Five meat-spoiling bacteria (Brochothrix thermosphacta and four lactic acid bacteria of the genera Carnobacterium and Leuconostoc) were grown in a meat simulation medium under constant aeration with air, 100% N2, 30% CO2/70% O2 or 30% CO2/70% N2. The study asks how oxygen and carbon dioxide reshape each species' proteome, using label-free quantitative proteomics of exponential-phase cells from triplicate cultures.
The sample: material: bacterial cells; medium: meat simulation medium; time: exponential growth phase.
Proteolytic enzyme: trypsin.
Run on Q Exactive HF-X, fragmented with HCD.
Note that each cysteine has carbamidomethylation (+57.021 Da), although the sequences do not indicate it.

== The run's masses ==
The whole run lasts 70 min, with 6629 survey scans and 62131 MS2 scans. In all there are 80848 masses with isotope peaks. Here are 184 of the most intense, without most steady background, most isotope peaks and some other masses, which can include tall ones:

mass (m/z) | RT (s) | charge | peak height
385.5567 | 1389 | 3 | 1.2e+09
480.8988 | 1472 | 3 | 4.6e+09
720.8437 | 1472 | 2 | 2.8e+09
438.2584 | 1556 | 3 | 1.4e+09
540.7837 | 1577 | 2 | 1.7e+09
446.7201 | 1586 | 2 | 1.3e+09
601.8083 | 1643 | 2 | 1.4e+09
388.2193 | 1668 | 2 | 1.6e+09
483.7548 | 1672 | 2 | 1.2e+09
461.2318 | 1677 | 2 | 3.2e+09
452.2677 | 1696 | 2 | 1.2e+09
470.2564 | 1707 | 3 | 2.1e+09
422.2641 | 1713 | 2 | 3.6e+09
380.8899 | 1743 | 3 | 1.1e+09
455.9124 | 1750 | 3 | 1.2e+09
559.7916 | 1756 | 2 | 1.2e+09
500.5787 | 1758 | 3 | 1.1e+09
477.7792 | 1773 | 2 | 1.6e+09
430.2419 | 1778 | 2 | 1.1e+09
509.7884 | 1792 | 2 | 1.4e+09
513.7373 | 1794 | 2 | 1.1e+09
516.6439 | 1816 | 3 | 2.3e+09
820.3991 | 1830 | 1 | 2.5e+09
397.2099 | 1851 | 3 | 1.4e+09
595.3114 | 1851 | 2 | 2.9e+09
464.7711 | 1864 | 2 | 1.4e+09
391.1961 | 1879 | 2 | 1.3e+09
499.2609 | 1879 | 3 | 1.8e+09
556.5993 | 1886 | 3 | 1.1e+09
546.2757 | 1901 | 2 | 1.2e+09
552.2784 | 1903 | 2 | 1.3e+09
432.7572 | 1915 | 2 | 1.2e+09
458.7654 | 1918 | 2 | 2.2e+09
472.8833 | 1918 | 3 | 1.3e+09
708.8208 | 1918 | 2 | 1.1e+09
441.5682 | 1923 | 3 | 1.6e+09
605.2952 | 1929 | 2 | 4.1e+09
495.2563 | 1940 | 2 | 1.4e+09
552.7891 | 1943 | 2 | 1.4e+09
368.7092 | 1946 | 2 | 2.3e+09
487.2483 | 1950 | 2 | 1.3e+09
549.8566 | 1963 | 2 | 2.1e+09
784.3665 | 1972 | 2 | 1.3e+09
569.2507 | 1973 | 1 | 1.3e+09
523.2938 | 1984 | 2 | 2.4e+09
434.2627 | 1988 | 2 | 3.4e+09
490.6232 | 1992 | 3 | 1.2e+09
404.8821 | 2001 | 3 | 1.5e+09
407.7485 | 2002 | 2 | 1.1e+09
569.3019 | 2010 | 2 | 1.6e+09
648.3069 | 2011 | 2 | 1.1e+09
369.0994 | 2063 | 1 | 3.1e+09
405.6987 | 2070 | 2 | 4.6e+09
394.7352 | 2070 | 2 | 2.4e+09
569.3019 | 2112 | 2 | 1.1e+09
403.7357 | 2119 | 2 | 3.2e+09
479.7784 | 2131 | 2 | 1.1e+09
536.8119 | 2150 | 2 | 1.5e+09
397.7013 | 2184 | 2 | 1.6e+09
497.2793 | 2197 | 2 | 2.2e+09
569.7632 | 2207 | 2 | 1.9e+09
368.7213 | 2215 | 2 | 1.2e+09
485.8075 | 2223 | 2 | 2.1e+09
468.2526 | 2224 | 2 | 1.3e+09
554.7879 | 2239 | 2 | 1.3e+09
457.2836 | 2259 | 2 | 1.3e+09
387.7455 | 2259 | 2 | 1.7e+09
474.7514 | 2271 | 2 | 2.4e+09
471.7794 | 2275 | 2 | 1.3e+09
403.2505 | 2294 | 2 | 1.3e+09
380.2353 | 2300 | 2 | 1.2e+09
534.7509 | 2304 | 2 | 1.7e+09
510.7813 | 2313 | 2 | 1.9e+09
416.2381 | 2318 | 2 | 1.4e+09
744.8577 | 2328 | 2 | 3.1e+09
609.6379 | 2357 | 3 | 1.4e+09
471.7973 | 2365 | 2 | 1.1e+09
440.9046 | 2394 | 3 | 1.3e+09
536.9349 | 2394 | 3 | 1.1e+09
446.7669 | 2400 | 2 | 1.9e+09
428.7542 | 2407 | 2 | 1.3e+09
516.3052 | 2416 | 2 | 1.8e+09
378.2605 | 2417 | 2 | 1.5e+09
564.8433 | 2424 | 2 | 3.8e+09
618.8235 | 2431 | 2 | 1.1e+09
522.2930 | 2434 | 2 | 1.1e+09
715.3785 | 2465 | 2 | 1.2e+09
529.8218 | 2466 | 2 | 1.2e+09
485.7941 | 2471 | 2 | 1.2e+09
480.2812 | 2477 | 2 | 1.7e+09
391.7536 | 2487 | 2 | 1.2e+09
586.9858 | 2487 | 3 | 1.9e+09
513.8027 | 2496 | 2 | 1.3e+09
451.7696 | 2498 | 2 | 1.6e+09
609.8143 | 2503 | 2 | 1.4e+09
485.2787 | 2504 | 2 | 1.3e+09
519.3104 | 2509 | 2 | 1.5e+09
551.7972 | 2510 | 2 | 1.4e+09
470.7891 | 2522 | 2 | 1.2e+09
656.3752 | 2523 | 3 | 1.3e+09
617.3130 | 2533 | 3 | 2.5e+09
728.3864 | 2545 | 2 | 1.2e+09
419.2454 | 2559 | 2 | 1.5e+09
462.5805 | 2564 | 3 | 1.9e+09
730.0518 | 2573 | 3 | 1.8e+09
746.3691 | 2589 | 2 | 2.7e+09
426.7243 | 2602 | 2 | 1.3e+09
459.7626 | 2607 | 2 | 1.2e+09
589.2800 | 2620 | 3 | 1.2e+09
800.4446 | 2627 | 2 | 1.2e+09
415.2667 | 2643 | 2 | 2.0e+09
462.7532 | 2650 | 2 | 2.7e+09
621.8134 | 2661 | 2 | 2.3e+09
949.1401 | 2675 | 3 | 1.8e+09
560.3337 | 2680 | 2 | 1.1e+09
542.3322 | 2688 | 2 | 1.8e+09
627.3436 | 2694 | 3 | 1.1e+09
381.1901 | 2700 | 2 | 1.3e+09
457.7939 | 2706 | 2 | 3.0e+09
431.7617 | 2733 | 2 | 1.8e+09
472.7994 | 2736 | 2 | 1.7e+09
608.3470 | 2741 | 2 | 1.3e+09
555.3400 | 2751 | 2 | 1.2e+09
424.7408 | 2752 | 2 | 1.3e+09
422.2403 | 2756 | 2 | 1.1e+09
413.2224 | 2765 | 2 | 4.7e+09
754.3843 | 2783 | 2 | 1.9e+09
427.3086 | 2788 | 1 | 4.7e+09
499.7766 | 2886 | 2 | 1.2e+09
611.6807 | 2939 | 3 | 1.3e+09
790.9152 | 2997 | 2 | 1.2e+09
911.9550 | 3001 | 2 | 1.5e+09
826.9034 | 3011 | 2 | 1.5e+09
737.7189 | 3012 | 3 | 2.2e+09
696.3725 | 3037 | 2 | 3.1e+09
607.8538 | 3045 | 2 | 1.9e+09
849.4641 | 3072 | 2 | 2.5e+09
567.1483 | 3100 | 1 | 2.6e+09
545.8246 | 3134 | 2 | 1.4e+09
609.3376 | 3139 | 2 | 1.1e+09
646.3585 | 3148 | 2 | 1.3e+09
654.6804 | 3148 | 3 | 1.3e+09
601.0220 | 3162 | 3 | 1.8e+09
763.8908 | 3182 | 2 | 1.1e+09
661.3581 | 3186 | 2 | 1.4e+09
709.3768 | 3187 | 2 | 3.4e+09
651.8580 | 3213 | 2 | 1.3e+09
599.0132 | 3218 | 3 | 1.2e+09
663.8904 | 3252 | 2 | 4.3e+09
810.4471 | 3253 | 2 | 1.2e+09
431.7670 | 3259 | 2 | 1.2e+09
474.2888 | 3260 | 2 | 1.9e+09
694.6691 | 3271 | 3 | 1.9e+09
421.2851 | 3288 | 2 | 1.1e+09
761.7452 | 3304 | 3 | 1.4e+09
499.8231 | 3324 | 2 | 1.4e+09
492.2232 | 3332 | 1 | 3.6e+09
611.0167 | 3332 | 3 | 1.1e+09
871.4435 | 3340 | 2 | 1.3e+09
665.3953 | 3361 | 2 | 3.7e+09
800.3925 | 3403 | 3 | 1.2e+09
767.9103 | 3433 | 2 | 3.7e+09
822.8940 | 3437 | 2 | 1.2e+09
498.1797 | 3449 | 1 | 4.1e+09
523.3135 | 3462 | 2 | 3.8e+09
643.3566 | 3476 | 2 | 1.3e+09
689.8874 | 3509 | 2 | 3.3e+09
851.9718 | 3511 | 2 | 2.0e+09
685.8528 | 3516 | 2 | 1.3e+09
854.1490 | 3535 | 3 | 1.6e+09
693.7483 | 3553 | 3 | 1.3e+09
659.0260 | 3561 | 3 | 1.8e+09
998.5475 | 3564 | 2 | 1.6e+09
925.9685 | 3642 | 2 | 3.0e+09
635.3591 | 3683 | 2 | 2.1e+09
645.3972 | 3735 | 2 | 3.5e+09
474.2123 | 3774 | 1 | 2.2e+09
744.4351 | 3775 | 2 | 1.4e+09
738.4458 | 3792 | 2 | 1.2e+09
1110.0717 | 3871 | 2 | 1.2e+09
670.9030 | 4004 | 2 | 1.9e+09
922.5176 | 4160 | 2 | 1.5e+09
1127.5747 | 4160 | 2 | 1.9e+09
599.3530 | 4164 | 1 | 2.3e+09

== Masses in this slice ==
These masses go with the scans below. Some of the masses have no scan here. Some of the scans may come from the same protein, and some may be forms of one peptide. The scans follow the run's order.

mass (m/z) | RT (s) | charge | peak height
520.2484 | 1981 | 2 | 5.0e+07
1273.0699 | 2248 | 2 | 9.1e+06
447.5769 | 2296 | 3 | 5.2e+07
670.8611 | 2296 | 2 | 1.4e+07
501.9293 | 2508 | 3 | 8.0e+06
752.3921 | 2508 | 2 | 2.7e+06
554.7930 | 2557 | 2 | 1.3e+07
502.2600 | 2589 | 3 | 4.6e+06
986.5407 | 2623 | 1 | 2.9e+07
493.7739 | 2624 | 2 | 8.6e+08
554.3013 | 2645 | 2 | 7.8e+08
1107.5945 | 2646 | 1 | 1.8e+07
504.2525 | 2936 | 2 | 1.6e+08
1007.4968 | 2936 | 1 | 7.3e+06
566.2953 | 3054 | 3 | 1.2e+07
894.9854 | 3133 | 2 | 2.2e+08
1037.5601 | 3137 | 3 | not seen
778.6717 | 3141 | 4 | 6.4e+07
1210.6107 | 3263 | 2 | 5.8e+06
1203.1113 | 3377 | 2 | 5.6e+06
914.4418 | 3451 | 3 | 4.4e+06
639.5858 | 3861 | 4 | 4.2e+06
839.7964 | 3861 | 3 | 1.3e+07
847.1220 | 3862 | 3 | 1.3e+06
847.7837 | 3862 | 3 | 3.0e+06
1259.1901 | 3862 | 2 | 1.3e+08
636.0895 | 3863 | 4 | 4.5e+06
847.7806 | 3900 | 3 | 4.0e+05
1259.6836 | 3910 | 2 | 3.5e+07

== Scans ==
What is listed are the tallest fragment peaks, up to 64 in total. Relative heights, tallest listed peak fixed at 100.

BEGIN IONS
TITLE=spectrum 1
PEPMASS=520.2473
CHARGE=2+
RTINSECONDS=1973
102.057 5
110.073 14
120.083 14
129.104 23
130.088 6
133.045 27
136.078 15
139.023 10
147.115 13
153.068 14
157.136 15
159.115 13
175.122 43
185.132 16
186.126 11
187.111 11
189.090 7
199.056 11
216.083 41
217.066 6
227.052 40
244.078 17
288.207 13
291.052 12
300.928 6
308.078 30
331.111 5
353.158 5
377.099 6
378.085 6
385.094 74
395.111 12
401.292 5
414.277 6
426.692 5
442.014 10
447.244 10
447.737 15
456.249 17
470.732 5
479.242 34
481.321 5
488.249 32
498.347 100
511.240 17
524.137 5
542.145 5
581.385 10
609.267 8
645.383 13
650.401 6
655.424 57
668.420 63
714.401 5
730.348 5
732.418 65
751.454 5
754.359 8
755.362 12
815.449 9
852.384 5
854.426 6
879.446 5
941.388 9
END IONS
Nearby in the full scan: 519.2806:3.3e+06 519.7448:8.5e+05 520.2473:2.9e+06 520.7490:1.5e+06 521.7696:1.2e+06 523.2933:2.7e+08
Putative peptide: CM[Oxidation]SM[Oxidation]PLIR
Match probability: 99%
From: Arginine deiminase (arcA, A0AAW9JM70)
Peak identities:
- 133.045: a1
- 175.122: y1
- 244.078: b2-64
- 288.207: y2
- 308.078: b2
- 331.111: b3-64
- 377.099: b3-18
- 395.111: b3
- 401.292: y3
- 481.321: y4-17
- 488.249: precursor-64^2+
- 498.347: y4
- 511.240: precursor-18^2+
- 524.137: b4-18
- 542.145: b4
- 581.385: y5-64
- 645.383: y5
- 668.420: y6-64
- 714.401: y6-18
- 732.418: y6
- 879.446: y7

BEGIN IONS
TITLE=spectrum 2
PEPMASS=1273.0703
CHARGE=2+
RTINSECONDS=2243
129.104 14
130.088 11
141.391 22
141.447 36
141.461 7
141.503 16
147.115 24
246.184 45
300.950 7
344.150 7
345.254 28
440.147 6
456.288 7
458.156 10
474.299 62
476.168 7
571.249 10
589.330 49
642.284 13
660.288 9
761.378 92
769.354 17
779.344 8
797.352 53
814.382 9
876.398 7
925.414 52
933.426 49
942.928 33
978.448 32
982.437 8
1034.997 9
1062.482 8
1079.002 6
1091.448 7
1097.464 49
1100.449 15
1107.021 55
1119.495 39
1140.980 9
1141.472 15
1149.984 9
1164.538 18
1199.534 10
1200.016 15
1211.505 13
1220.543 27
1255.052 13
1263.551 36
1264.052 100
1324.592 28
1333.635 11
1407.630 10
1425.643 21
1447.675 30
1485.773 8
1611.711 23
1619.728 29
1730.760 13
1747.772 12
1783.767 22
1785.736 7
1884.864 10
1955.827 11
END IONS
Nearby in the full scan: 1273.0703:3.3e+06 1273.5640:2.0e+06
Putative peptide: no reliable match

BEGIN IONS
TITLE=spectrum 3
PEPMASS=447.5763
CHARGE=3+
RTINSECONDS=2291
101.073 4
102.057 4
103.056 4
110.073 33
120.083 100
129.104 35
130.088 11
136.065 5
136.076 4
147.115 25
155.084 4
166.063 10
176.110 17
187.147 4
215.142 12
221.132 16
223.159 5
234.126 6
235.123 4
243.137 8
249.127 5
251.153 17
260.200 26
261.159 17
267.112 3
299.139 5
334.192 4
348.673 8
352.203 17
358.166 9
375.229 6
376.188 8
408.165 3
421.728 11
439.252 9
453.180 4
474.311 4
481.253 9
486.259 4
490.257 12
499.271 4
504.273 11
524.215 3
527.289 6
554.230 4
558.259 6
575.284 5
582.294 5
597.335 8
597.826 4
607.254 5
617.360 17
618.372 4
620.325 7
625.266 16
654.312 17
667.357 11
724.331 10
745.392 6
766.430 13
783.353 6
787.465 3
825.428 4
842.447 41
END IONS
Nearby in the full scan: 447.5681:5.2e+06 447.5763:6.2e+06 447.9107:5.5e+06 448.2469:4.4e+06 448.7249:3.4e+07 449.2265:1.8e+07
Putative peptide: FTIHPGIQADGGK
Match probability: 99%
From: Arginine deiminase (arcA, A0AAW9JM70)
Peak identities:
- 101.073: imm Q
- 110.073: imm H
- 120.083: imm F
- 129.104: y1-18
- 130.088: y1-17
- 147.115: y1
- 155.084: int PG
- 187.147: int TI-28
- 215.142: int TI
- 221.132: a2
- 223.159: int IH-28
- 235.123: int HP
- 249.127: b2
- 251.153: int IH
- 261.159: y3
- 334.192: int TIH-18
- 352.203: int TIH
- 376.188: y4
- 421.728: y9^2+
- 490.257: y10^2+
- 499.271: b4
- 558.259: y6-17
- 575.284: y6
- 582.294: int PGIQAD
- 745.392: y8
- 766.430: b7
- 825.428: y9-17
- 842.447: y9
Likely also present: TGEHEAVLEDLK [z=3] - y2 260.200, y3 375.229, y4 504.273, b5 554.230, y5 617.360, b6 625.266, b7 724.331, y7 787.465

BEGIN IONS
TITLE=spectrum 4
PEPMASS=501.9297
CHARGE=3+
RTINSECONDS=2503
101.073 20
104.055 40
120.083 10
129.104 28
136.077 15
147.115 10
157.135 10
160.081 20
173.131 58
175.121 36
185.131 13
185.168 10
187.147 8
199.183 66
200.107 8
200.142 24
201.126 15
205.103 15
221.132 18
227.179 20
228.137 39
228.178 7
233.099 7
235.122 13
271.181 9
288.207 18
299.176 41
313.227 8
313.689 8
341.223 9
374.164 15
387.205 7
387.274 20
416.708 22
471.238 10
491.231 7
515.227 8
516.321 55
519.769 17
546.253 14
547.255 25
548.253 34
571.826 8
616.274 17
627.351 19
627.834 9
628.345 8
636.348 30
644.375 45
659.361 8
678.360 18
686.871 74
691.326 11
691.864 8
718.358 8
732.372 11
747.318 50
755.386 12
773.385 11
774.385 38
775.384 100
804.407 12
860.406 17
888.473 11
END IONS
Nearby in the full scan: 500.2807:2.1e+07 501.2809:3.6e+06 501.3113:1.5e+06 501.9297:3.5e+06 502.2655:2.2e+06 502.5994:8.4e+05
Putative peptide: MTERNDLQEVLR
Match probability: 99%
From: Arginine deiminase (arcA, A0AAW9JM70)
Peak identities:
- 101.073: imm Q
- 104.055: imm M
- 175.121: y1
- 205.103: a2
- 233.099: b2
- 271.181: y2-17
- 288.207: y2
- 313.689: y5-18^2+
- 374.164: b6^2+
- 387.205: int TER
- 387.274: y3
- 515.227: int ERND
- 516.321: y4
- 571.826: y9^2+
- 627.351: y5-17
- 627.834: y10-17^2+
- 636.348: y10^2+
- 644.375: y5
- 678.360: y11-17^2+
- 686.871: y11^2+
- 747.318: b6
- 860.406: b7

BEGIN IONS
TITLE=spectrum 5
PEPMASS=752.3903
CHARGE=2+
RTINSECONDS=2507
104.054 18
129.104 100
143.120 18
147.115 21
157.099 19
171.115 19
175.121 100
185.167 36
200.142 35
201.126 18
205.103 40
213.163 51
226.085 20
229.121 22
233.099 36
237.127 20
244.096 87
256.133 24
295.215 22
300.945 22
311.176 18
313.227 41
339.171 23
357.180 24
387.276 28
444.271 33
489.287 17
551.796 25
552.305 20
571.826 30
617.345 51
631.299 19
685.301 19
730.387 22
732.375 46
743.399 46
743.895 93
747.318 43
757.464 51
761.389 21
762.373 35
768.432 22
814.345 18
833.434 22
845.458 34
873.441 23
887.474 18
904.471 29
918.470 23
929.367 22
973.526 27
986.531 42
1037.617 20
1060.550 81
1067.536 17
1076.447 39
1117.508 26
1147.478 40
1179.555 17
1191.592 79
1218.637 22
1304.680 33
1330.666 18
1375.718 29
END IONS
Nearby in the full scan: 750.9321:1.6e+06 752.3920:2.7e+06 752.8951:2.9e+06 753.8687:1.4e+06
The same neutral mass as scan 4, at another charge and at about the same time. Shared peaks include scan 4's b2, b6, y1, y3 and y9^2+.
Putative peptide: MTERNDLQEVLR
Match probability: 99%
From: Arginine deiminase (arcA, A0AAW9JM70)
Peak identities:
- 104.054: imm M
- 175.121: y1
- 205.103: a2
- 233.099: b2
- 387.276: y3
- 571.826: y9^2+
- 747.318: b6
- 757.464: y6
- 986.531: y8
- 1117.508: b9

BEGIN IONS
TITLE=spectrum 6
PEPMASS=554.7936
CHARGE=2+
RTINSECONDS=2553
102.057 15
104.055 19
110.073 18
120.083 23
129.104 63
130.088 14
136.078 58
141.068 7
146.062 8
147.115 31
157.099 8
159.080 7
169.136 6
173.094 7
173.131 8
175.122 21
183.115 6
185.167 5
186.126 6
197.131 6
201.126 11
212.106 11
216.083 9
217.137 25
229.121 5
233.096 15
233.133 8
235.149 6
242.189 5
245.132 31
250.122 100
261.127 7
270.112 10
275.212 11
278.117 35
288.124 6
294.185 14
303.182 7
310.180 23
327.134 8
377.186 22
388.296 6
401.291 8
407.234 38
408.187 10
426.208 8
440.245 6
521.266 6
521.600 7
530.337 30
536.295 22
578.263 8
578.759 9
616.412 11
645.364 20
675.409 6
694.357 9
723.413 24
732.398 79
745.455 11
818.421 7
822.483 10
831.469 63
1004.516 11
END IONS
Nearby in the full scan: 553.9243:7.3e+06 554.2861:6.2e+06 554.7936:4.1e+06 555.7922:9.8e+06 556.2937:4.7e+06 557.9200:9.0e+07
Putative peptide: NYVSN[Deamidated]ELLR
Match probability: 99%
From: Arginine deiminase (arcA, A0AAW9JM70)
Peak identities:
- 102.057: imm E
- 136.078: imm Y
- 175.122: y1
- 250.122: a2
- 278.117: b2
- 377.186: b3
- 401.291: y3
- 407.234: y7-18^2+
- 530.337: y4
- 645.364: y5
- 732.398: y6
- 831.469: y7

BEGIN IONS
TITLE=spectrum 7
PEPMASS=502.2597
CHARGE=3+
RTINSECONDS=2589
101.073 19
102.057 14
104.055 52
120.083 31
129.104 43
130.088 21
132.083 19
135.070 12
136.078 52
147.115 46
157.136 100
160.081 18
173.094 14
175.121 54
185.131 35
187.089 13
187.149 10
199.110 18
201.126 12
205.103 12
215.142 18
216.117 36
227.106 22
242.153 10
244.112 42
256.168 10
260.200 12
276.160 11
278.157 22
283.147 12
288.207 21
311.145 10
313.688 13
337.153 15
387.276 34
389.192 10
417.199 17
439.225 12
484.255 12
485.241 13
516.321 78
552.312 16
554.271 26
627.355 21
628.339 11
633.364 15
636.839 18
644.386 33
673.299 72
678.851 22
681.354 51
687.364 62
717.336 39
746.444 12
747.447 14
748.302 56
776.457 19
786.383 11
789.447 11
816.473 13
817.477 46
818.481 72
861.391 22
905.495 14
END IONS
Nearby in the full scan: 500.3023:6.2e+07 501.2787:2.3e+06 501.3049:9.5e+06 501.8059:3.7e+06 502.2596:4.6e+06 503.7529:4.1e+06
Compared with scan 4, the neutral mass is about 0.99 Da heavier. Shared peaks include scan 4's y1, y2, y3, y4 and y5. Moved by the same mass, divided by the ion's charge: scan 4's b6 to 748.302, b7 to 861.391, y10^2+ to 636.839, y11^2+ to 687.364.
Putative peptide: MTERN[Deamidated]DLQEVLR
Match probability: 95%
From: Arginine deiminase (arcA, A0AAW9JM70)
Peak identities:
- 101.073: imm Q
- 102.057: imm E
- 104.055: imm M
- 175.121: y1
- 205.103: a2
- 288.207: y2
- 313.688: y5-18^2+
- 387.276: y3
- 516.321: y4
- 627.355: y5-17
- 636.839: y10^2+
- 644.386: y5
- 678.851: y11-17^2+
- 687.364: y11^2+
- 748.302: b6
- 861.391: b7

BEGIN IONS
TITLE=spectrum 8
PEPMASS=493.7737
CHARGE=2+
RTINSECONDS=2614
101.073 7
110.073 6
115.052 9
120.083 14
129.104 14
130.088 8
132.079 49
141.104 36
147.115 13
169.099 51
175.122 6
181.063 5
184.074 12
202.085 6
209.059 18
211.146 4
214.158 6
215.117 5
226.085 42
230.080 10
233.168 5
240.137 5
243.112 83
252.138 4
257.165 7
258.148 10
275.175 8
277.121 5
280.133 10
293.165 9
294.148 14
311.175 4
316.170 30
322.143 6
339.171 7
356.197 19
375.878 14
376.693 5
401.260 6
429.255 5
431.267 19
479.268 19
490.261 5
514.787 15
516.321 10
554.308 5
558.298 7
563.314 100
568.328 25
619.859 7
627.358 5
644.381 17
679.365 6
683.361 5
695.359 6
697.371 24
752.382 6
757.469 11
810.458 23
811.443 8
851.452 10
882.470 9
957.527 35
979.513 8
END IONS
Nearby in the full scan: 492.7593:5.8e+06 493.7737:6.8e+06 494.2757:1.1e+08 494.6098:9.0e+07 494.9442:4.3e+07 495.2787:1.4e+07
Against scan 5, the neutral mass is about 517.23 Da lighter. Shared peaks include scan 5's y1 and y6. Moved by the same mass: scan 5's b6 to 230.080 (b2 here).
Putative peptide: NDLQEVLR
Match probability: 90%
From: Arginine deiminase (arcA, A0AAW9JM70)
Peak identities:
- 101.073: imm Q
- 175.122: y1
- 202.085: a2
- 230.080: b2
- 516.321: y4
- 627.358: y5-17
- 644.381: y5
- 757.469: y6

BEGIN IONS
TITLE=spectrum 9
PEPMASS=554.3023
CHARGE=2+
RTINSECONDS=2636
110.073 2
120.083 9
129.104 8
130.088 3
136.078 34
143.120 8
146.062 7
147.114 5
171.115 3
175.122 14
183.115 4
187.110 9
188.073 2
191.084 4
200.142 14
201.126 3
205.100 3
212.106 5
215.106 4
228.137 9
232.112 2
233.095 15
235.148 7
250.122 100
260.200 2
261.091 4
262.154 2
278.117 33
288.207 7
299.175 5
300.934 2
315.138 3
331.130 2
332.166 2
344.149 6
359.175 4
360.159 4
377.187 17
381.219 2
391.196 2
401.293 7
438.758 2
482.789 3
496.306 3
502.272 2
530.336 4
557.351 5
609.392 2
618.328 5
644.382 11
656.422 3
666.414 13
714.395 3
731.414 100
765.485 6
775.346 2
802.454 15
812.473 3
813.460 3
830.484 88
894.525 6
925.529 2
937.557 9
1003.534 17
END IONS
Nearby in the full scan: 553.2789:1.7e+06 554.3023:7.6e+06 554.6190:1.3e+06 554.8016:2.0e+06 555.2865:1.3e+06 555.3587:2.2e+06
Relative to scan 6, this peptide measures about 0.98 Da lighter. Recurring here: that scan's b2, b3, y1, y3 and y4. Shifted by that mass: scan 6's y5 to 644.382, y6 to 731.414, y7 to 830.484.
Putative peptide: NYVSNELLR
Match probability: 99%
From: Arginine deiminase (arcA, A0AAW9JM70)
Peak identities:
- 136.078: imm Y
- 175.122: y1
- 187.110: int VS
- 250.122: a2
- 261.091: b2-17
- 278.117: b2
- 288.207: y2
- 331.130: int SNE
- 359.175: b3-18
- 360.159: b3-17
- 377.187: b3
- 401.293: y3
- 530.336: y4
- 644.382: y5
- 731.414: y6
- 812.473: y7-18
- 813.460: y7-17
- 830.484: y7

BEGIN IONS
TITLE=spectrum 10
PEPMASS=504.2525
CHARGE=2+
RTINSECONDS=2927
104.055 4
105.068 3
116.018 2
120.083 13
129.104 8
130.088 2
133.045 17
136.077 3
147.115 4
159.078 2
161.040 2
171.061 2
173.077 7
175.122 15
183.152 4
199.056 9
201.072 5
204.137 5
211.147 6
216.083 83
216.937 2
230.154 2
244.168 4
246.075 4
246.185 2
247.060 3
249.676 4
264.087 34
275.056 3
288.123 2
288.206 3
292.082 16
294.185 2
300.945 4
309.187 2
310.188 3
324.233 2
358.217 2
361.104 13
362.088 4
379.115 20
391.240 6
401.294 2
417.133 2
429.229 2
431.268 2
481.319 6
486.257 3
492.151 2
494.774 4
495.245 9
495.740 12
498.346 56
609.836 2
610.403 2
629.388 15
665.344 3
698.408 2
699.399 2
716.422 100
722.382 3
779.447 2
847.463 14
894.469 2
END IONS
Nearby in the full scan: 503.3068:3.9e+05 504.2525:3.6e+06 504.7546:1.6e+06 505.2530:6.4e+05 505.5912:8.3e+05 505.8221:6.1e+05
Against scan 1, this peptide measures about 31.99 Da lighter. Recurring here: scan 1's y1, y2, y3 and y4. Shifted by that mass: scan 1's y7 to 847.463.
Putative peptide: CMSMPLIR
Match probability: 99%
From: Arginine deiminase (arcA, A0AAW9JM70)
Peak identities:
- 104.055: imm M
- 133.045: a1
- 175.122: y1
- 183.152: int PL-28
- 211.147: int PL
- 249.676: y4^2+
- 264.087: a2
- 288.206: y2
- 292.082: b2
- 324.233: int PLI
- 361.104: b3-18
- 379.115: b3
- 401.294: y3
- 481.319: y4-17
- 492.151: b4-18
- 495.245: precursor-18^2+
- 495.740: precursor-17^2+
- 498.346: y4
- 629.388: y5
- 698.408: y6-18
- 699.399: y6-17
- 716.422: y6
- 847.463: y7

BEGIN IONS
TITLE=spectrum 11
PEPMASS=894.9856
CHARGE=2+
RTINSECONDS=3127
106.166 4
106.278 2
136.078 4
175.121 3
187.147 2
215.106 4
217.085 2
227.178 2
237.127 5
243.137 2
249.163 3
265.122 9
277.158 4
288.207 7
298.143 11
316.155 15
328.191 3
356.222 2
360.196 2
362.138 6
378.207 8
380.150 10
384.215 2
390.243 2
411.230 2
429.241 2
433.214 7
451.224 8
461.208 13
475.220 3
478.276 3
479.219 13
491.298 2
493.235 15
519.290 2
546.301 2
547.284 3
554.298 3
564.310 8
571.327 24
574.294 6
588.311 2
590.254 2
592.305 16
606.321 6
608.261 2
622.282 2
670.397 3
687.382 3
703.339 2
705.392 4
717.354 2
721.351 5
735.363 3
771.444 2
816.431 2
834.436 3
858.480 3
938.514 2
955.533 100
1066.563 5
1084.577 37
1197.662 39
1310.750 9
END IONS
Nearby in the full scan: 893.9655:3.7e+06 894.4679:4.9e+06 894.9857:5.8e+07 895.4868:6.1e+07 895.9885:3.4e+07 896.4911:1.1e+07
Putative peptide: VDTYIIEPSTVPGEIR
Match probability: 99%
From: Arginine deiminase (arcA, A0AAW9JM70)
Peak identities:
- 136.078: imm Y
- 175.121: y1
- 215.106: b2
- 217.085: int DT
- 227.178: int II
- 237.127: int TY-28
- 243.137: int IE
- 249.163: int YI-28
- 265.122: int TY
- 277.158: int YI
- 288.207: y2
- 298.143: b3-18
- 316.155: b3
- 356.222: int IIE
- 360.196: int TYI-18
- 362.138: int DTY-18
- 378.207: int TYI
- 380.150: int DTY
- 390.243: int YII
- 451.224: a4
- 461.208: b4-18
- 479.219: b4
- 493.235: int DTYI
- 519.290: int YIIE
- 554.298: y5-17
- 564.310: a5
- 571.327: y5
- 574.294: b5-18
- 592.305: b5
- 670.397: y6
- 687.382: b6-18
- 705.392: b6
- 771.444: y7
- 816.431: b7-18
- 834.436: b7
- 858.480: y8
- 938.514: y9-17
- 955.533: y9
- 1066.563: y10-18
- 1084.577: y10
- 1197.662: y11
- 1310.750: y12

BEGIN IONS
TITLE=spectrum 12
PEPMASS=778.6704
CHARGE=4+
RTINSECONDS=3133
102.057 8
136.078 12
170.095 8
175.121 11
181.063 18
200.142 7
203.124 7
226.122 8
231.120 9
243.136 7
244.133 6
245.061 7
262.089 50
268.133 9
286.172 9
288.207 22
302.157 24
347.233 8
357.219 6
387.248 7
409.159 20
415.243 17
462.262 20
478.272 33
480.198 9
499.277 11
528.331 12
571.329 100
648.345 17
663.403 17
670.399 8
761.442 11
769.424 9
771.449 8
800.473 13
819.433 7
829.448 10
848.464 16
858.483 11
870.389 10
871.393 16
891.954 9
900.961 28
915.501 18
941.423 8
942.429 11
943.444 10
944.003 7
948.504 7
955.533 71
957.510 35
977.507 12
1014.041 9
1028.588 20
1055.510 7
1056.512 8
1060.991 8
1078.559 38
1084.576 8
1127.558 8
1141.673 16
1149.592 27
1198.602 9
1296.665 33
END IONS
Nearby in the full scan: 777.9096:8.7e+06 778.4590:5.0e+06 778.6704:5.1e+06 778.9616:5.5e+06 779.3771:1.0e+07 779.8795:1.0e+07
Putative peptide: FTIHPGIQADGGKVDTYIIEPSTVPGEIR with an M+1 precursor
Match probability: 90%
From: Arginine deiminase (arcA, A0AAW9JM70)
Peak identities:
- 102.057: imm E
- 136.078: imm Y
- 175.121: y1
- 231.120: b2-18
- 243.136: int IE
- 286.172: y5^2+
- 288.207: y2
- 478.272: y9^2+
- 499.277: b4
- 571.329: y5
- 670.399: y6
- 771.449: y7
- 819.433: b16^2+
- 858.483: y8
- 891.954: b17-18^2+
- 900.961: b17^2+
- 948.504: b9-17
- 955.533: y9
- 957.510: b18^2+
- 1014.041: b19^2+
- 1078.559: b20^2+
- 1084.576: y10

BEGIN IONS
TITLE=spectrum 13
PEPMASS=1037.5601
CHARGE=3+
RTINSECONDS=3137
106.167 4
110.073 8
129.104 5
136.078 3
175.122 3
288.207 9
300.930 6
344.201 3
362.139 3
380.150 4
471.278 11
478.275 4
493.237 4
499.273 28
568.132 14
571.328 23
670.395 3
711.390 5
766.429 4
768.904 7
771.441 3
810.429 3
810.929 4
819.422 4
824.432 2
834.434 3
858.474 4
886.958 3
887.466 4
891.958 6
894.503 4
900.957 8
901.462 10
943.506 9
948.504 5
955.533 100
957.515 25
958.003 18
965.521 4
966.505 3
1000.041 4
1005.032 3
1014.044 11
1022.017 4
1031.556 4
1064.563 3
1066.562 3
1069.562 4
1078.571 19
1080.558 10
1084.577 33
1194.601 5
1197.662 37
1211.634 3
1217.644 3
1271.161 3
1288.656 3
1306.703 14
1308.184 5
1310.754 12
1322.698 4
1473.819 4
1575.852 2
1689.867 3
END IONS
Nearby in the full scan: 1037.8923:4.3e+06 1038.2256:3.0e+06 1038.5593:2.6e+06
Relative to scan 11, this peptide measures about 1321.70 Da heavier. Recurring here: scan 11's y5, y6, y7, y8, y9, y10, y11 and y12.
Putative peptide: FTIHPGIQADGGKVDTYIIEPSTVPGEIR
Match probability: 99%
From: Arginine deiminase (arcA, A0AAW9JM70)
Peak identities:
- 110.073: imm H
- 136.078: imm Y
- 175.122: y1
- 288.207: y2
- 344.201: b3-18
- 362.139: int DTY-18
- 380.150: int DTY
- 471.278: a4
- 478.275: y9^2+
- 493.237: int DTYI
- 499.273: b4
- 571.328: y5
- 670.395: y6
- 711.390: b14^2+
- 766.429: b7
- 768.904: b15^2+
- 771.441: y7
- 810.429: b16-18^2+
- 810.929: b16-17^2+
- 819.422: b16^2+
- 858.474: y8
- 891.958: b17-18^2+
- 894.503: b8
- 900.957: b17^2+
- 901.462: b17^2+ isotope
- 948.504: b9-17
- 955.533: y9
- 957.515: b18^2+
- 965.521: b9
- 1005.032: b19-18^2+
- 1014.044: b19^2+
- 1031.556: precursor-18^3+
- 1064.563: y20-18^2+
- 1066.562: y10-18
- 1069.562: b20-18^2+
- 1078.571: b20^2+
- 1080.558: b10
- 1084.577: y10
- 1194.601: b12
- 1197.662: y11
- 1306.703: y25^2+
- 1310.754: y12
- 1322.698: b13
- 1473.819: y13
- 1689.867: y15

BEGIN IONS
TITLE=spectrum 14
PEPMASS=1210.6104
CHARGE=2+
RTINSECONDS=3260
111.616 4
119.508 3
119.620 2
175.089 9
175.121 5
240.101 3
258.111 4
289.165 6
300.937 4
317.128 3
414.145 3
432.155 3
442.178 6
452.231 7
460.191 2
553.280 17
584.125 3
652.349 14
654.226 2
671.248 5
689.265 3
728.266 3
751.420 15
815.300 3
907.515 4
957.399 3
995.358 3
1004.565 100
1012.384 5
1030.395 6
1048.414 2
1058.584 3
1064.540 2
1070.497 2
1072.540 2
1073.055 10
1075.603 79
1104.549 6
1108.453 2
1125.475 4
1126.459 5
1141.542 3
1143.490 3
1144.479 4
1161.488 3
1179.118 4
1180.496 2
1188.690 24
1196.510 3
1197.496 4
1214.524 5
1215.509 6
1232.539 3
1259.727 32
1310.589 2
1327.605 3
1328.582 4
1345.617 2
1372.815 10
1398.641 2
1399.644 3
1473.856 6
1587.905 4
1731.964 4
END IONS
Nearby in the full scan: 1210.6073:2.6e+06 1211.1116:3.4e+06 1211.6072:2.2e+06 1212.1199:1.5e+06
Putative peptide: EQW[Oxidation]NDGSNTLAIAPGVVVTYNR
Match probability: 90%
From: Arginine deiminase (arcA, A0AAW9JM70)
Peak identities:
- 175.121: y1
- 240.101: b2-18
- 258.111: b2
- 289.165: y2
- 317.128: int W[Oxidation]N
- 432.155: int W[Oxidation]ND
- 442.178: b3-18
- 452.231: y3
- 460.191: b3
- 553.280: y4
- 652.349: y5
- 671.248: b5-18
- 689.265: b5
- 728.266: b6-18
- 751.420: y6
- 815.300: b7-18
- 907.515: y8
- 1004.565: y9
- 1030.395: b9-18
- 1048.414: b9
- 1058.584: y10-17
- 1073.055: y20-18^2+
- 1075.603: y10
- 1143.490: b10-18
- 1144.479: b10-17
- 1161.488: b10
- 1188.690: y11
- 1214.524: b11-18
- 1215.509: b11-17
- 1232.539: b11
- 1259.727: y12
- 1327.605: b12-18
- 1328.582: b12-17
- 1345.617: b12
- 1372.815: y13
- 1398.641: b13-18
- 1399.644: b13-17
- 1473.856: y14
- 1587.905: y15
- 1731.964: y17

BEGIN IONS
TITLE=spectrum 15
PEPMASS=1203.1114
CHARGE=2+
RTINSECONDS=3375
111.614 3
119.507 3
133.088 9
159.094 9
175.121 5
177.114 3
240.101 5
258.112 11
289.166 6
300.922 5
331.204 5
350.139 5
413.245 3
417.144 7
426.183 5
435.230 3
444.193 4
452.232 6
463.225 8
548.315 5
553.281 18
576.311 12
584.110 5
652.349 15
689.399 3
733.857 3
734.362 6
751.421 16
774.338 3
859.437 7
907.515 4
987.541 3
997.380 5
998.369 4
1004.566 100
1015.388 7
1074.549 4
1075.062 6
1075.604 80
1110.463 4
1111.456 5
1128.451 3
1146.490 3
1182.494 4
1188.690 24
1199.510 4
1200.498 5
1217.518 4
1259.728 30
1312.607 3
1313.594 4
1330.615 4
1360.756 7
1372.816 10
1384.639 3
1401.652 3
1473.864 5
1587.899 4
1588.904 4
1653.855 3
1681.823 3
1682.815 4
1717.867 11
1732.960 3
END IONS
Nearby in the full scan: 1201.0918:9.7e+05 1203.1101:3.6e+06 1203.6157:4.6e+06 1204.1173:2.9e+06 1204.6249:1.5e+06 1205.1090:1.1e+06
Against scan 14, the neutral mass is about 15.00 Da lighter. Recurring here: that scan's y6, y8, y9, y10, y11, y12, y13 and y14. Moved by the same mass: that scan's b10 to 1146.490, b11 to 1217.518, b12 to 1330.615.
Putative peptide: EQWNDGSN[Deamidated]TLAIAPGVVVTYNR
Match probability: 65%
Lower-ranked matches: EQWN[Deamidated]DGSNTLAIAPGVVVTYNR (prob. 30%)
Localization is not certain.
From: Arginine deiminase (arcA, A0AAW9JM70)
Peak identities, assuming the first:
- 159.094: imm W
- 175.121: y1
- 240.101: b2-18
- 258.112: b2
- 289.166: y2
- 426.183: b3-18
- 444.193: b3
- 452.232: y3
- 553.281: y4
- 652.349: y5
- 751.421: y6
- 907.515: y8
- 987.541: y9-17
- 1004.566: y9
- 1015.388: b9-18
- 1074.549: y20^2+
- 1075.604: y10
- 1146.490: b10
- 1188.690: y11
- 1199.510: b11-18
- 1200.498: b11-17
- 1217.518: b11
- 1259.728: y12
- 1312.607: b12-18
- 1313.594: b12-17
- 1330.615: b12
- 1372.816: y13
- 1401.652: b13
- 1473.864: y14
- 1588.904: y15
- 1732.960: y17

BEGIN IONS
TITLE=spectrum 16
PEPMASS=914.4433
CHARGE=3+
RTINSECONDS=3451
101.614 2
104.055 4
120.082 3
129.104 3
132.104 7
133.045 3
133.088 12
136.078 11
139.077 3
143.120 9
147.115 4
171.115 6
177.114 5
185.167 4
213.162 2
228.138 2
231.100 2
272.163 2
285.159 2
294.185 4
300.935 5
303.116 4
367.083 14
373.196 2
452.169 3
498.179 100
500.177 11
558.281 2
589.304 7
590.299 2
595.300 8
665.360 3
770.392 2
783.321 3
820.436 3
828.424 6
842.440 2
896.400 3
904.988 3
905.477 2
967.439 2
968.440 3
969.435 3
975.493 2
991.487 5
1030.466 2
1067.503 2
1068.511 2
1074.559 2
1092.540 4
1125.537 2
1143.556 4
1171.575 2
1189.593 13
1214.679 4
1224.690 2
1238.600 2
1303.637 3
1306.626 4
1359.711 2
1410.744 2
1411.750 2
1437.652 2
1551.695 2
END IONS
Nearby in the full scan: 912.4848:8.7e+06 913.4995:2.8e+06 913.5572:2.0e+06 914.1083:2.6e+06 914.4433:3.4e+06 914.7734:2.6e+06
Putative peptide: unassigned

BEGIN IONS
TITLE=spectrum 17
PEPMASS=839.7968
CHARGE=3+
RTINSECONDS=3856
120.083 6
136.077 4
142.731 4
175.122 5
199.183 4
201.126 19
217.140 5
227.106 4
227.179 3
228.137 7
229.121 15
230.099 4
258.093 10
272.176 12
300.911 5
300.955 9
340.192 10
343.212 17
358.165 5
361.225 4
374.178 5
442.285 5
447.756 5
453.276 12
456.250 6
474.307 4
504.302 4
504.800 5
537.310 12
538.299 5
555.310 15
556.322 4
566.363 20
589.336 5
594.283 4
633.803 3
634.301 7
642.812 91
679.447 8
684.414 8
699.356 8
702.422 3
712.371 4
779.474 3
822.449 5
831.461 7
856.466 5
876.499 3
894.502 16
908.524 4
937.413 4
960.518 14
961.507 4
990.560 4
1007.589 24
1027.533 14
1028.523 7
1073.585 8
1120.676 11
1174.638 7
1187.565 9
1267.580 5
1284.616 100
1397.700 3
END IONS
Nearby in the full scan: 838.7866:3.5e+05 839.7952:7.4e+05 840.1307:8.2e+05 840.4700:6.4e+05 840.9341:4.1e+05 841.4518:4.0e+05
Putative peptide: EVLNVPELILIPCGNGDEIVAPR
Match probability: 98%
From: Arginine deiminase (arcA, A0AAW9JM70)
Peak identities:
- 175.122: y1
- 199.183: int LI-28
- 201.126: a2
- 227.106: int PE
- 227.179: int LI
- 228.137: int LN
- 229.121: b2
- 230.099: int PC-28
- 258.093: int PC
- 272.176: y2
- 340.192: int PEL
- 343.212: y3
- 358.165: int DEI
- 442.285: y4
- 453.276: int PELI
- 456.250: b4
- 537.310: b5-18
- 538.299: b5-17
- 566.363: int PELIL
- 594.283: y11^2+
- 633.803: y12-18^2+
- 634.301: y12-17^2+
- 642.812: y12^2+
- 679.447: int PELILI
- 684.414: y6
- 699.356: y13^2+
- 856.466: y8
- 876.499: b8-18
- 894.502: b8
- 990.560: b9-17
- 1007.589: b9
- 1027.533: y10
- 1120.676: b10
- 1187.565: y11
- 1267.580: y12-17
- 1284.616: y12
- 1397.700: y13

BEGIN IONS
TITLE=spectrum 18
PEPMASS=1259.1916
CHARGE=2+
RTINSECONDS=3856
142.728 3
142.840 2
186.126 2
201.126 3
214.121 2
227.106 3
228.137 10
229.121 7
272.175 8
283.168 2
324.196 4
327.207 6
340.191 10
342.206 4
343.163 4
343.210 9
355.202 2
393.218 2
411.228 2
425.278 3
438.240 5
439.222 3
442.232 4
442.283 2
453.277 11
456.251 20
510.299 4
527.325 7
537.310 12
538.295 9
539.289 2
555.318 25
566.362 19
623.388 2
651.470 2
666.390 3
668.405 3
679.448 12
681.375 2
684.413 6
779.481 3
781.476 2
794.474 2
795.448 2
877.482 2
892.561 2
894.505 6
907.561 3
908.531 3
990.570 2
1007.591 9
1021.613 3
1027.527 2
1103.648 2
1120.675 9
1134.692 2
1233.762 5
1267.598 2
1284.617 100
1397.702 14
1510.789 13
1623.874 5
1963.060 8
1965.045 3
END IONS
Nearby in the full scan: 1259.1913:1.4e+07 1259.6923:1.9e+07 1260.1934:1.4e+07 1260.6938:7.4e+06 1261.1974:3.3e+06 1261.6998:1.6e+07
Same neutral mass as scan 17, in a different charge state and at about the same time. Shared peaks include that scan's b10, y2, y3, y4, y6, y10, y12 and y13.
Putative peptide: EVLNVPELILIPCGNGDEIVAPR
Match probability: 99%
From: Arginine deiminase (arcA, A0AAW9JM70)
Peak identities:
- 186.126: int NV-28
- 201.126: a2
- 214.121: int NV
- 227.106: int PE
- 228.137: int LN
- 229.121: b2
- 272.175: y2
- 324.196: b3-18
- 327.207: int VLN
- 340.191: int PEL
- 342.206: b3
- 343.210: y3
- 438.240: b4-18
- 439.222: b4-17
- 442.283: y4
- 453.277: int PELI
- 456.251: b4
- 527.325: a5
- 537.310: b5-18
- 538.295: b5-17
- 555.318: b5
- 566.362: int PELIL
- 679.448: int PELILI
- 684.413: y6
- 877.482: b8-17
- 894.505: b8
- 990.570: b9-17
- 1007.591: b9
- 1027.527: y10
- 1103.648: b10-17
- 1120.675: b10
- 1233.762: b11
- 1267.598: y12-17
- 1284.617: y12
- 1397.702: y13
- 1510.789: y14
- 1623.874: y15
- 1963.060: y18

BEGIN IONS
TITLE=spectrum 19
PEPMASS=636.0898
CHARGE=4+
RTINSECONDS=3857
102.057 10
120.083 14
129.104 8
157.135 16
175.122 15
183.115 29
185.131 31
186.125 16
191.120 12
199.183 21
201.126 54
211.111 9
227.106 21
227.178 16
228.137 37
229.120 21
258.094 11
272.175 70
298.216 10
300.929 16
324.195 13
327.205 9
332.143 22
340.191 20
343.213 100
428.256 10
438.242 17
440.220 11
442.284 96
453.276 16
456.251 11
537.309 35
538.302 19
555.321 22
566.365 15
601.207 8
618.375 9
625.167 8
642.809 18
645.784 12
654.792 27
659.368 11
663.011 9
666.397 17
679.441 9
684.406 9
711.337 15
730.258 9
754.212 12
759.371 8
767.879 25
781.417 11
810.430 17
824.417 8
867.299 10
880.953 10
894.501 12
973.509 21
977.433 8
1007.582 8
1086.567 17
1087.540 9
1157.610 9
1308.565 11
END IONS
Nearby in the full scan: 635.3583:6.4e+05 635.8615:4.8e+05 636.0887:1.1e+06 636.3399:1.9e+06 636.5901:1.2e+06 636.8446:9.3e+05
Against scan 18, this peptide measures about 23.96 Da heavier. Shared peaks include that scan's b4, b5, b8, b9, y2, y3, y4 and y6. Shifted by that mass: scan 18's y12 to 1308.565.
Putative peptide: EVLNVPELILIPCGNGDEIVAPR plus an aluminium ion in place of three protons (+23.958 Da), site not determined
Match probability: 90%
From: Arginine deiminase (arcA, A0AAW9JM70)
Peak identities:
- 102.057: a1
- 175.122: y1
- 199.183: int LI-28
- 201.126: a2
- 211.111: b2-18
- 227.106: int PE
- 227.178: int LI
- 228.137: int LN
- 229.120: b2
- 258.094: int PC
- 272.175: y2
- 324.195: b3-18
- 327.205: int VLN
- 340.191: int PEL
- 343.213: y3
- 428.256: a4
- 438.242: b4-18
- 440.220: int NVPE
- 442.284: y4
- 453.276: int PELI
- 456.251: b4
- 537.309: b5-18
- 538.302: b5-17
- 555.321: b5
- 566.365: int PELIL
- 625.167: int PCGNGD[Cation:Al]
- 645.784: y12-18^2+
- 654.792: y12^2+
- 666.397: y6-18
- 684.406: y6
- 711.337: y13^2+
- 759.371: y14-17^2+
- 767.879: y14^2+
- 781.417: b7
- 824.417: y15^2+
- 880.953: y16^2+
- 894.501: b8
- 977.433: y9-17
- 1007.582: b9
- 1308.565: y12

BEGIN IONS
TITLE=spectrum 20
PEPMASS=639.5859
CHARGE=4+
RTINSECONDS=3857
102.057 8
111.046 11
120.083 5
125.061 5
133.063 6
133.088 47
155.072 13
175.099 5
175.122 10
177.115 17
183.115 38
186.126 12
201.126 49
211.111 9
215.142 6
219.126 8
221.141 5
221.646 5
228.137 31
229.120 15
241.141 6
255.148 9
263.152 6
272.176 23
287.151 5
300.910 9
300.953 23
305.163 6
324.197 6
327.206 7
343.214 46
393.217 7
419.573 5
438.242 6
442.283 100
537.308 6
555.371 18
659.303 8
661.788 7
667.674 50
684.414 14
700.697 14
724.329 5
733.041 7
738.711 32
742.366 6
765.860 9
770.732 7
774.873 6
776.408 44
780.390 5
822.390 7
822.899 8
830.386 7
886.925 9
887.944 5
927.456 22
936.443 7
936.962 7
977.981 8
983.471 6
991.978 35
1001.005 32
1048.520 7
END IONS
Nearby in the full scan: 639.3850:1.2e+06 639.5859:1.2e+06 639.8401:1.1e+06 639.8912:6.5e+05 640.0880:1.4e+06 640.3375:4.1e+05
Relative to scan 18, this peptide measures about 37.95 Da heavier. The peaks in common include scan 18's b2, y2, y3, y4 and y6.
Putative peptide: EVLNVPELILIPCGNGDEIVAPR with a calcium ion in place of two protons (+37.947 Da); the site is not settled
Match probability: 90%
From: Arginine deiminase (arcA, A0AAW9JM70)
Peak identities:
- 102.057: a1
- 175.122: y1
- 201.126: a2
- 211.111: b2-18
- 221.646: y4^2+
- 228.137: int LN
- 229.120: b2
- 255.148: y2-17
- 272.176: y2
- 324.197: b3-18
- 327.206: int VLN
- 343.214: y3
- 438.242: b4-18
- 442.283: y4
- 537.308: b5-18
- 555.371: y5
- 661.788: y12^2+
- 684.414: y6
- 774.873: y14^2+
- 822.899: y15-17^2+
- 1001.005: y18^2+

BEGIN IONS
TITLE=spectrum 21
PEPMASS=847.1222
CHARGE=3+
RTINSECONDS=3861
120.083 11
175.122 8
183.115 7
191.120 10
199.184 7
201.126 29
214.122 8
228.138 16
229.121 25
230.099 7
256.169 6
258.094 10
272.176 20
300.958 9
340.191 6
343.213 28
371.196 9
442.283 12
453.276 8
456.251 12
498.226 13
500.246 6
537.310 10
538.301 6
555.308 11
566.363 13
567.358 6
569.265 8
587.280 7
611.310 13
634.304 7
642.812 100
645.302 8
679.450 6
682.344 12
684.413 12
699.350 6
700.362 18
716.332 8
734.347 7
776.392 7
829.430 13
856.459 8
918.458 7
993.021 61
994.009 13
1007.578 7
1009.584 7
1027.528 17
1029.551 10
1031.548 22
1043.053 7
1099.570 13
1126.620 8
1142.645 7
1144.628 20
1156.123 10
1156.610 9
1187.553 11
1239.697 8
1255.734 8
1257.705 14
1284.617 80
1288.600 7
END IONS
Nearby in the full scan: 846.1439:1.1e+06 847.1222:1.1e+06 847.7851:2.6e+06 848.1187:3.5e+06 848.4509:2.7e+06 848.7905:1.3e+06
Relative to scan 18, the neutral mass is about 21.98 Da heavier. Shared peaks include scan 18's b2, b4, y2, y3, y4, y6, y10 and y12. Shifted by that mass: that scan's b10 to 1142.645, b11 to 1255.734.
Putative peptide: EVLNVPELILIPCGNGDEIVAPR with a sodium ion in place of a proton (+21.982 Da); the site is not settled
Match probability: 90%
From: Arginine deiminase (arcA, A0AAW9JM70)
Peak identities:
- 175.122: y1
- 201.126: a2
- 214.122: int NV
- 228.138: int LN
- 229.121: b2
- 230.099: int PC-28
- 258.094: int PC
- 272.176: y2
- 343.213: y3
- 442.283: y4
- 456.251: b4
- 537.310: b5-18
- 538.301: b5-17
- 634.304: y12-17^2+
- 642.812: y12^2+
- 684.413: y6
- 699.350: y13^2+
- 856.459: y8
- 993.021: y18^2+
- 1027.528: y10
- 1099.570: y20^2+
- 1142.645: b10
- 1156.123: y21^2+
- 1187.553: y11
- 1255.734: b11
- 1284.617: y12

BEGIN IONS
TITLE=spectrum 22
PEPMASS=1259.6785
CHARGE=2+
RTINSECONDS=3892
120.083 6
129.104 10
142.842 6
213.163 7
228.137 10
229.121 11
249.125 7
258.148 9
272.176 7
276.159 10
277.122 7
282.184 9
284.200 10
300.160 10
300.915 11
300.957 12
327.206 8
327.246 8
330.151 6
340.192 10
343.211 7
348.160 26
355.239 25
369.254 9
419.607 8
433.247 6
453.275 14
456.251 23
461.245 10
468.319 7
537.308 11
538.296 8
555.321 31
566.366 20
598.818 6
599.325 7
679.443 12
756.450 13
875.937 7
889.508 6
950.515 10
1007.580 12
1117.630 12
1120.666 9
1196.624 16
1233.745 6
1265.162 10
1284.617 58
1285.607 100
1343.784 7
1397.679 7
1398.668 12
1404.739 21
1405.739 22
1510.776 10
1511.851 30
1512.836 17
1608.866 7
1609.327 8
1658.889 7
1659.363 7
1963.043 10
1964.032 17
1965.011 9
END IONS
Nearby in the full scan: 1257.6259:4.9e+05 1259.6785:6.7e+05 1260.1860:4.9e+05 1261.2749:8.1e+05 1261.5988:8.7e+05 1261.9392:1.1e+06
Compared with scan 18, the neutral mass is about 0.97 Da heavier. The peaks in common include that scan's b2, b4, b5, b9, b10, b11, y2 and y3. Moved by the same mass: that scan's y12 to 1285.607, y13 to 1398.668, y18 to 1964.032.
Putative peptide: EVLNVPELILIPCGN[Deamidated]GDEIVAPR
Match probability: 70%
From: Arginine deiminase (arcA, A0AAW9JM70), if the peptide is right
Peak identities:
- 229.121: b2
- 272.176: y2
- 284.200: int IVA
- 327.206: int VLN
- 340.192: int PEL
- 343.211: y3
- 453.275: int PELI
- 456.251: b4
- 537.308: b5-18
- 538.296: b5-17
- 555.321: b5
- 679.443: int PELILI
- 1007.580: b9
- 1120.666: b10
- 1233.745: b11
- 1285.607: y12
- 1398.668: y13
- 1964.032: y18

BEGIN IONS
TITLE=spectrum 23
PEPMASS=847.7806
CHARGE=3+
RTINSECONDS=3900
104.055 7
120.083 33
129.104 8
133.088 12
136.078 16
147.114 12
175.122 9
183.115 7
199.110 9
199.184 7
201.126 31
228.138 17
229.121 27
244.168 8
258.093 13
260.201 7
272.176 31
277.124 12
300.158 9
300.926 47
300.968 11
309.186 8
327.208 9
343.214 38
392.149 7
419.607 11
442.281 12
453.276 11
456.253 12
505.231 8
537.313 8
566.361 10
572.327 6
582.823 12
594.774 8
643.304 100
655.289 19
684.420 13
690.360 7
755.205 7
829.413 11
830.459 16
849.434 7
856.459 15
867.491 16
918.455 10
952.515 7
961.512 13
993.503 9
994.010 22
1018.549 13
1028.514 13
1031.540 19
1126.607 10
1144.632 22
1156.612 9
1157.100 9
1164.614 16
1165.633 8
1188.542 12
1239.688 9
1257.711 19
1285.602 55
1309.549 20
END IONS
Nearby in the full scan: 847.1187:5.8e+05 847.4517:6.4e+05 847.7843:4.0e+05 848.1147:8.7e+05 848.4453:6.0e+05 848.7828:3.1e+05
The same neutral mass as scan 19, at another charge. A modification may sit on another residue here, which would move the fragments between the two sites. The peaks in common include that scan's b2, b4, y1, y2, y3, y4 and y6.
Putative peptide: EVLNVPELILIPCGNGDEIVAPR and an aluminium ion in place of three protons (+23.958 Da), position not fixed by the fragments
Match probability: 90%
From: Arginine deiminase (arcA, A0AAW9JM70)
Peak identities:
- 175.122: y1
- 201.126: a2
- 229.121: b2
- 272.176: y2
- 327.208: int VLN
- 343.214: y3
- 442.281: y4
- 456.253: b4
- 537.313: b5-18
- 684.420: y6
- 690.360: y13-18^2+
- 856.459: y8
- 918.455: b8
- 994.010: y18^2+
- 1031.540: b9
- 1126.607: b10-18
- 1144.632: b10
- 1157.100: y21^2+
- 1239.688: b11-18
- 1257.711: b11

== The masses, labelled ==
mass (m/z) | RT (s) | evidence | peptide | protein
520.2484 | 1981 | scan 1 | CM[Oxidation]SM[Oxidation]PLIR | arcA
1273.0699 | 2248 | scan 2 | unassigned | -
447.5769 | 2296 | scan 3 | FTIHPGIQADGGK | arcA
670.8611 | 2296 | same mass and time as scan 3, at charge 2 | FTIHPGIQADGGK | arcA
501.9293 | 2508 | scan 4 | MTERNDLQEVLR | arcA
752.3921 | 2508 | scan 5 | MTERNDLQEVLR | arcA
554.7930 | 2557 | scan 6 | NYVSN[Deamidated]ELLR | arcA
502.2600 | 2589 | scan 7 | MTERN[Deamidated]DLQEVLR | arcA
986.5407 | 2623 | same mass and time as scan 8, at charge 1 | NDLQEVLR | arcA
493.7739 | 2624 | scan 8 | NDLQEVLR | arcA
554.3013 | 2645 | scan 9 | NYVSNELLR | arcA
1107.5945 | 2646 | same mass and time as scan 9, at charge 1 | NYVSNELLR | arcA
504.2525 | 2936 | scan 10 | CMSMPLIR | arcA
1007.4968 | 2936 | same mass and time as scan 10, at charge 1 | CMSMPLIR | arcA
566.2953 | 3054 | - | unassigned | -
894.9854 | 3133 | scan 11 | VDTYIIEPSTVPGEIR | arcA
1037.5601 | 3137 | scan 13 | FTIHPGIQADGGKVDTYIIEPSTVPGEIR | arcA
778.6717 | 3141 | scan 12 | FTIHPGIQADGGKVDTYIIEPSTVPGEIR with an M+1 precursor | arcA
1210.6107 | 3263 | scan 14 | EQW[Oxidation]NDGSNTLAIAPGVVVTYNR | arcA
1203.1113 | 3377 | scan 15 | EQWNDGSN[Deamidated]TLAIAPGVVVTYNR (site uncertain) | arcA
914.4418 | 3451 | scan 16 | unassigned | -
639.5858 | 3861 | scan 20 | EVLNVPELILIPCGNGDEIVAPR + a calcium ion in place of two protons (+37.947 Da) (site open) | arcA
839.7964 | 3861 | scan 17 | EVLNVPELILIPCGNGDEIVAPR | arcA
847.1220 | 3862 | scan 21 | EVLNVPELILIPCGNGDEIVAPR with a sodium ion in place of a proton (+21.982 Da); the site is not settled | arcA
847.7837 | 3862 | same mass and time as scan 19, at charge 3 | EVLNVPELILIPCGNGDEIVAPR and an aluminium ion in place of three protons (+23.958 Da), position not fixed by the fragments | arcA
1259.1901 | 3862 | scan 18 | EVLNVPELILIPCGNGDEIVAPR | arcA
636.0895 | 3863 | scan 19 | EVLNVPELILIPCGNGDEIVAPR and an aluminium ion in place of three protons (+23.958 Da), position not fixed by the fragments | arcA
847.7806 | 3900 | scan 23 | EVLNVPELILIPCGNGDEIVAPR with an aluminium ion in place of three protons (+23.958 Da) (unlocalised) | arcA
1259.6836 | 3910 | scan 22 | EVLNVPELILIPCGN[Deamidated]GDEIVAPR (uncertain) | arcA, if the peptide is right

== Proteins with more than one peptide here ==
- Scans 1, 3, 4, 5, 6, 7, 8, 9, 10, 11, 12, 13, 14, 15, 17, 18, 19, 20, 21 and 23: 9 peptides of Arginine deiminase (arcA, A0AAW9JM70). These scans cover residues 283-377 and 400-407 of its 412 residues. Scan 22 may belong here too.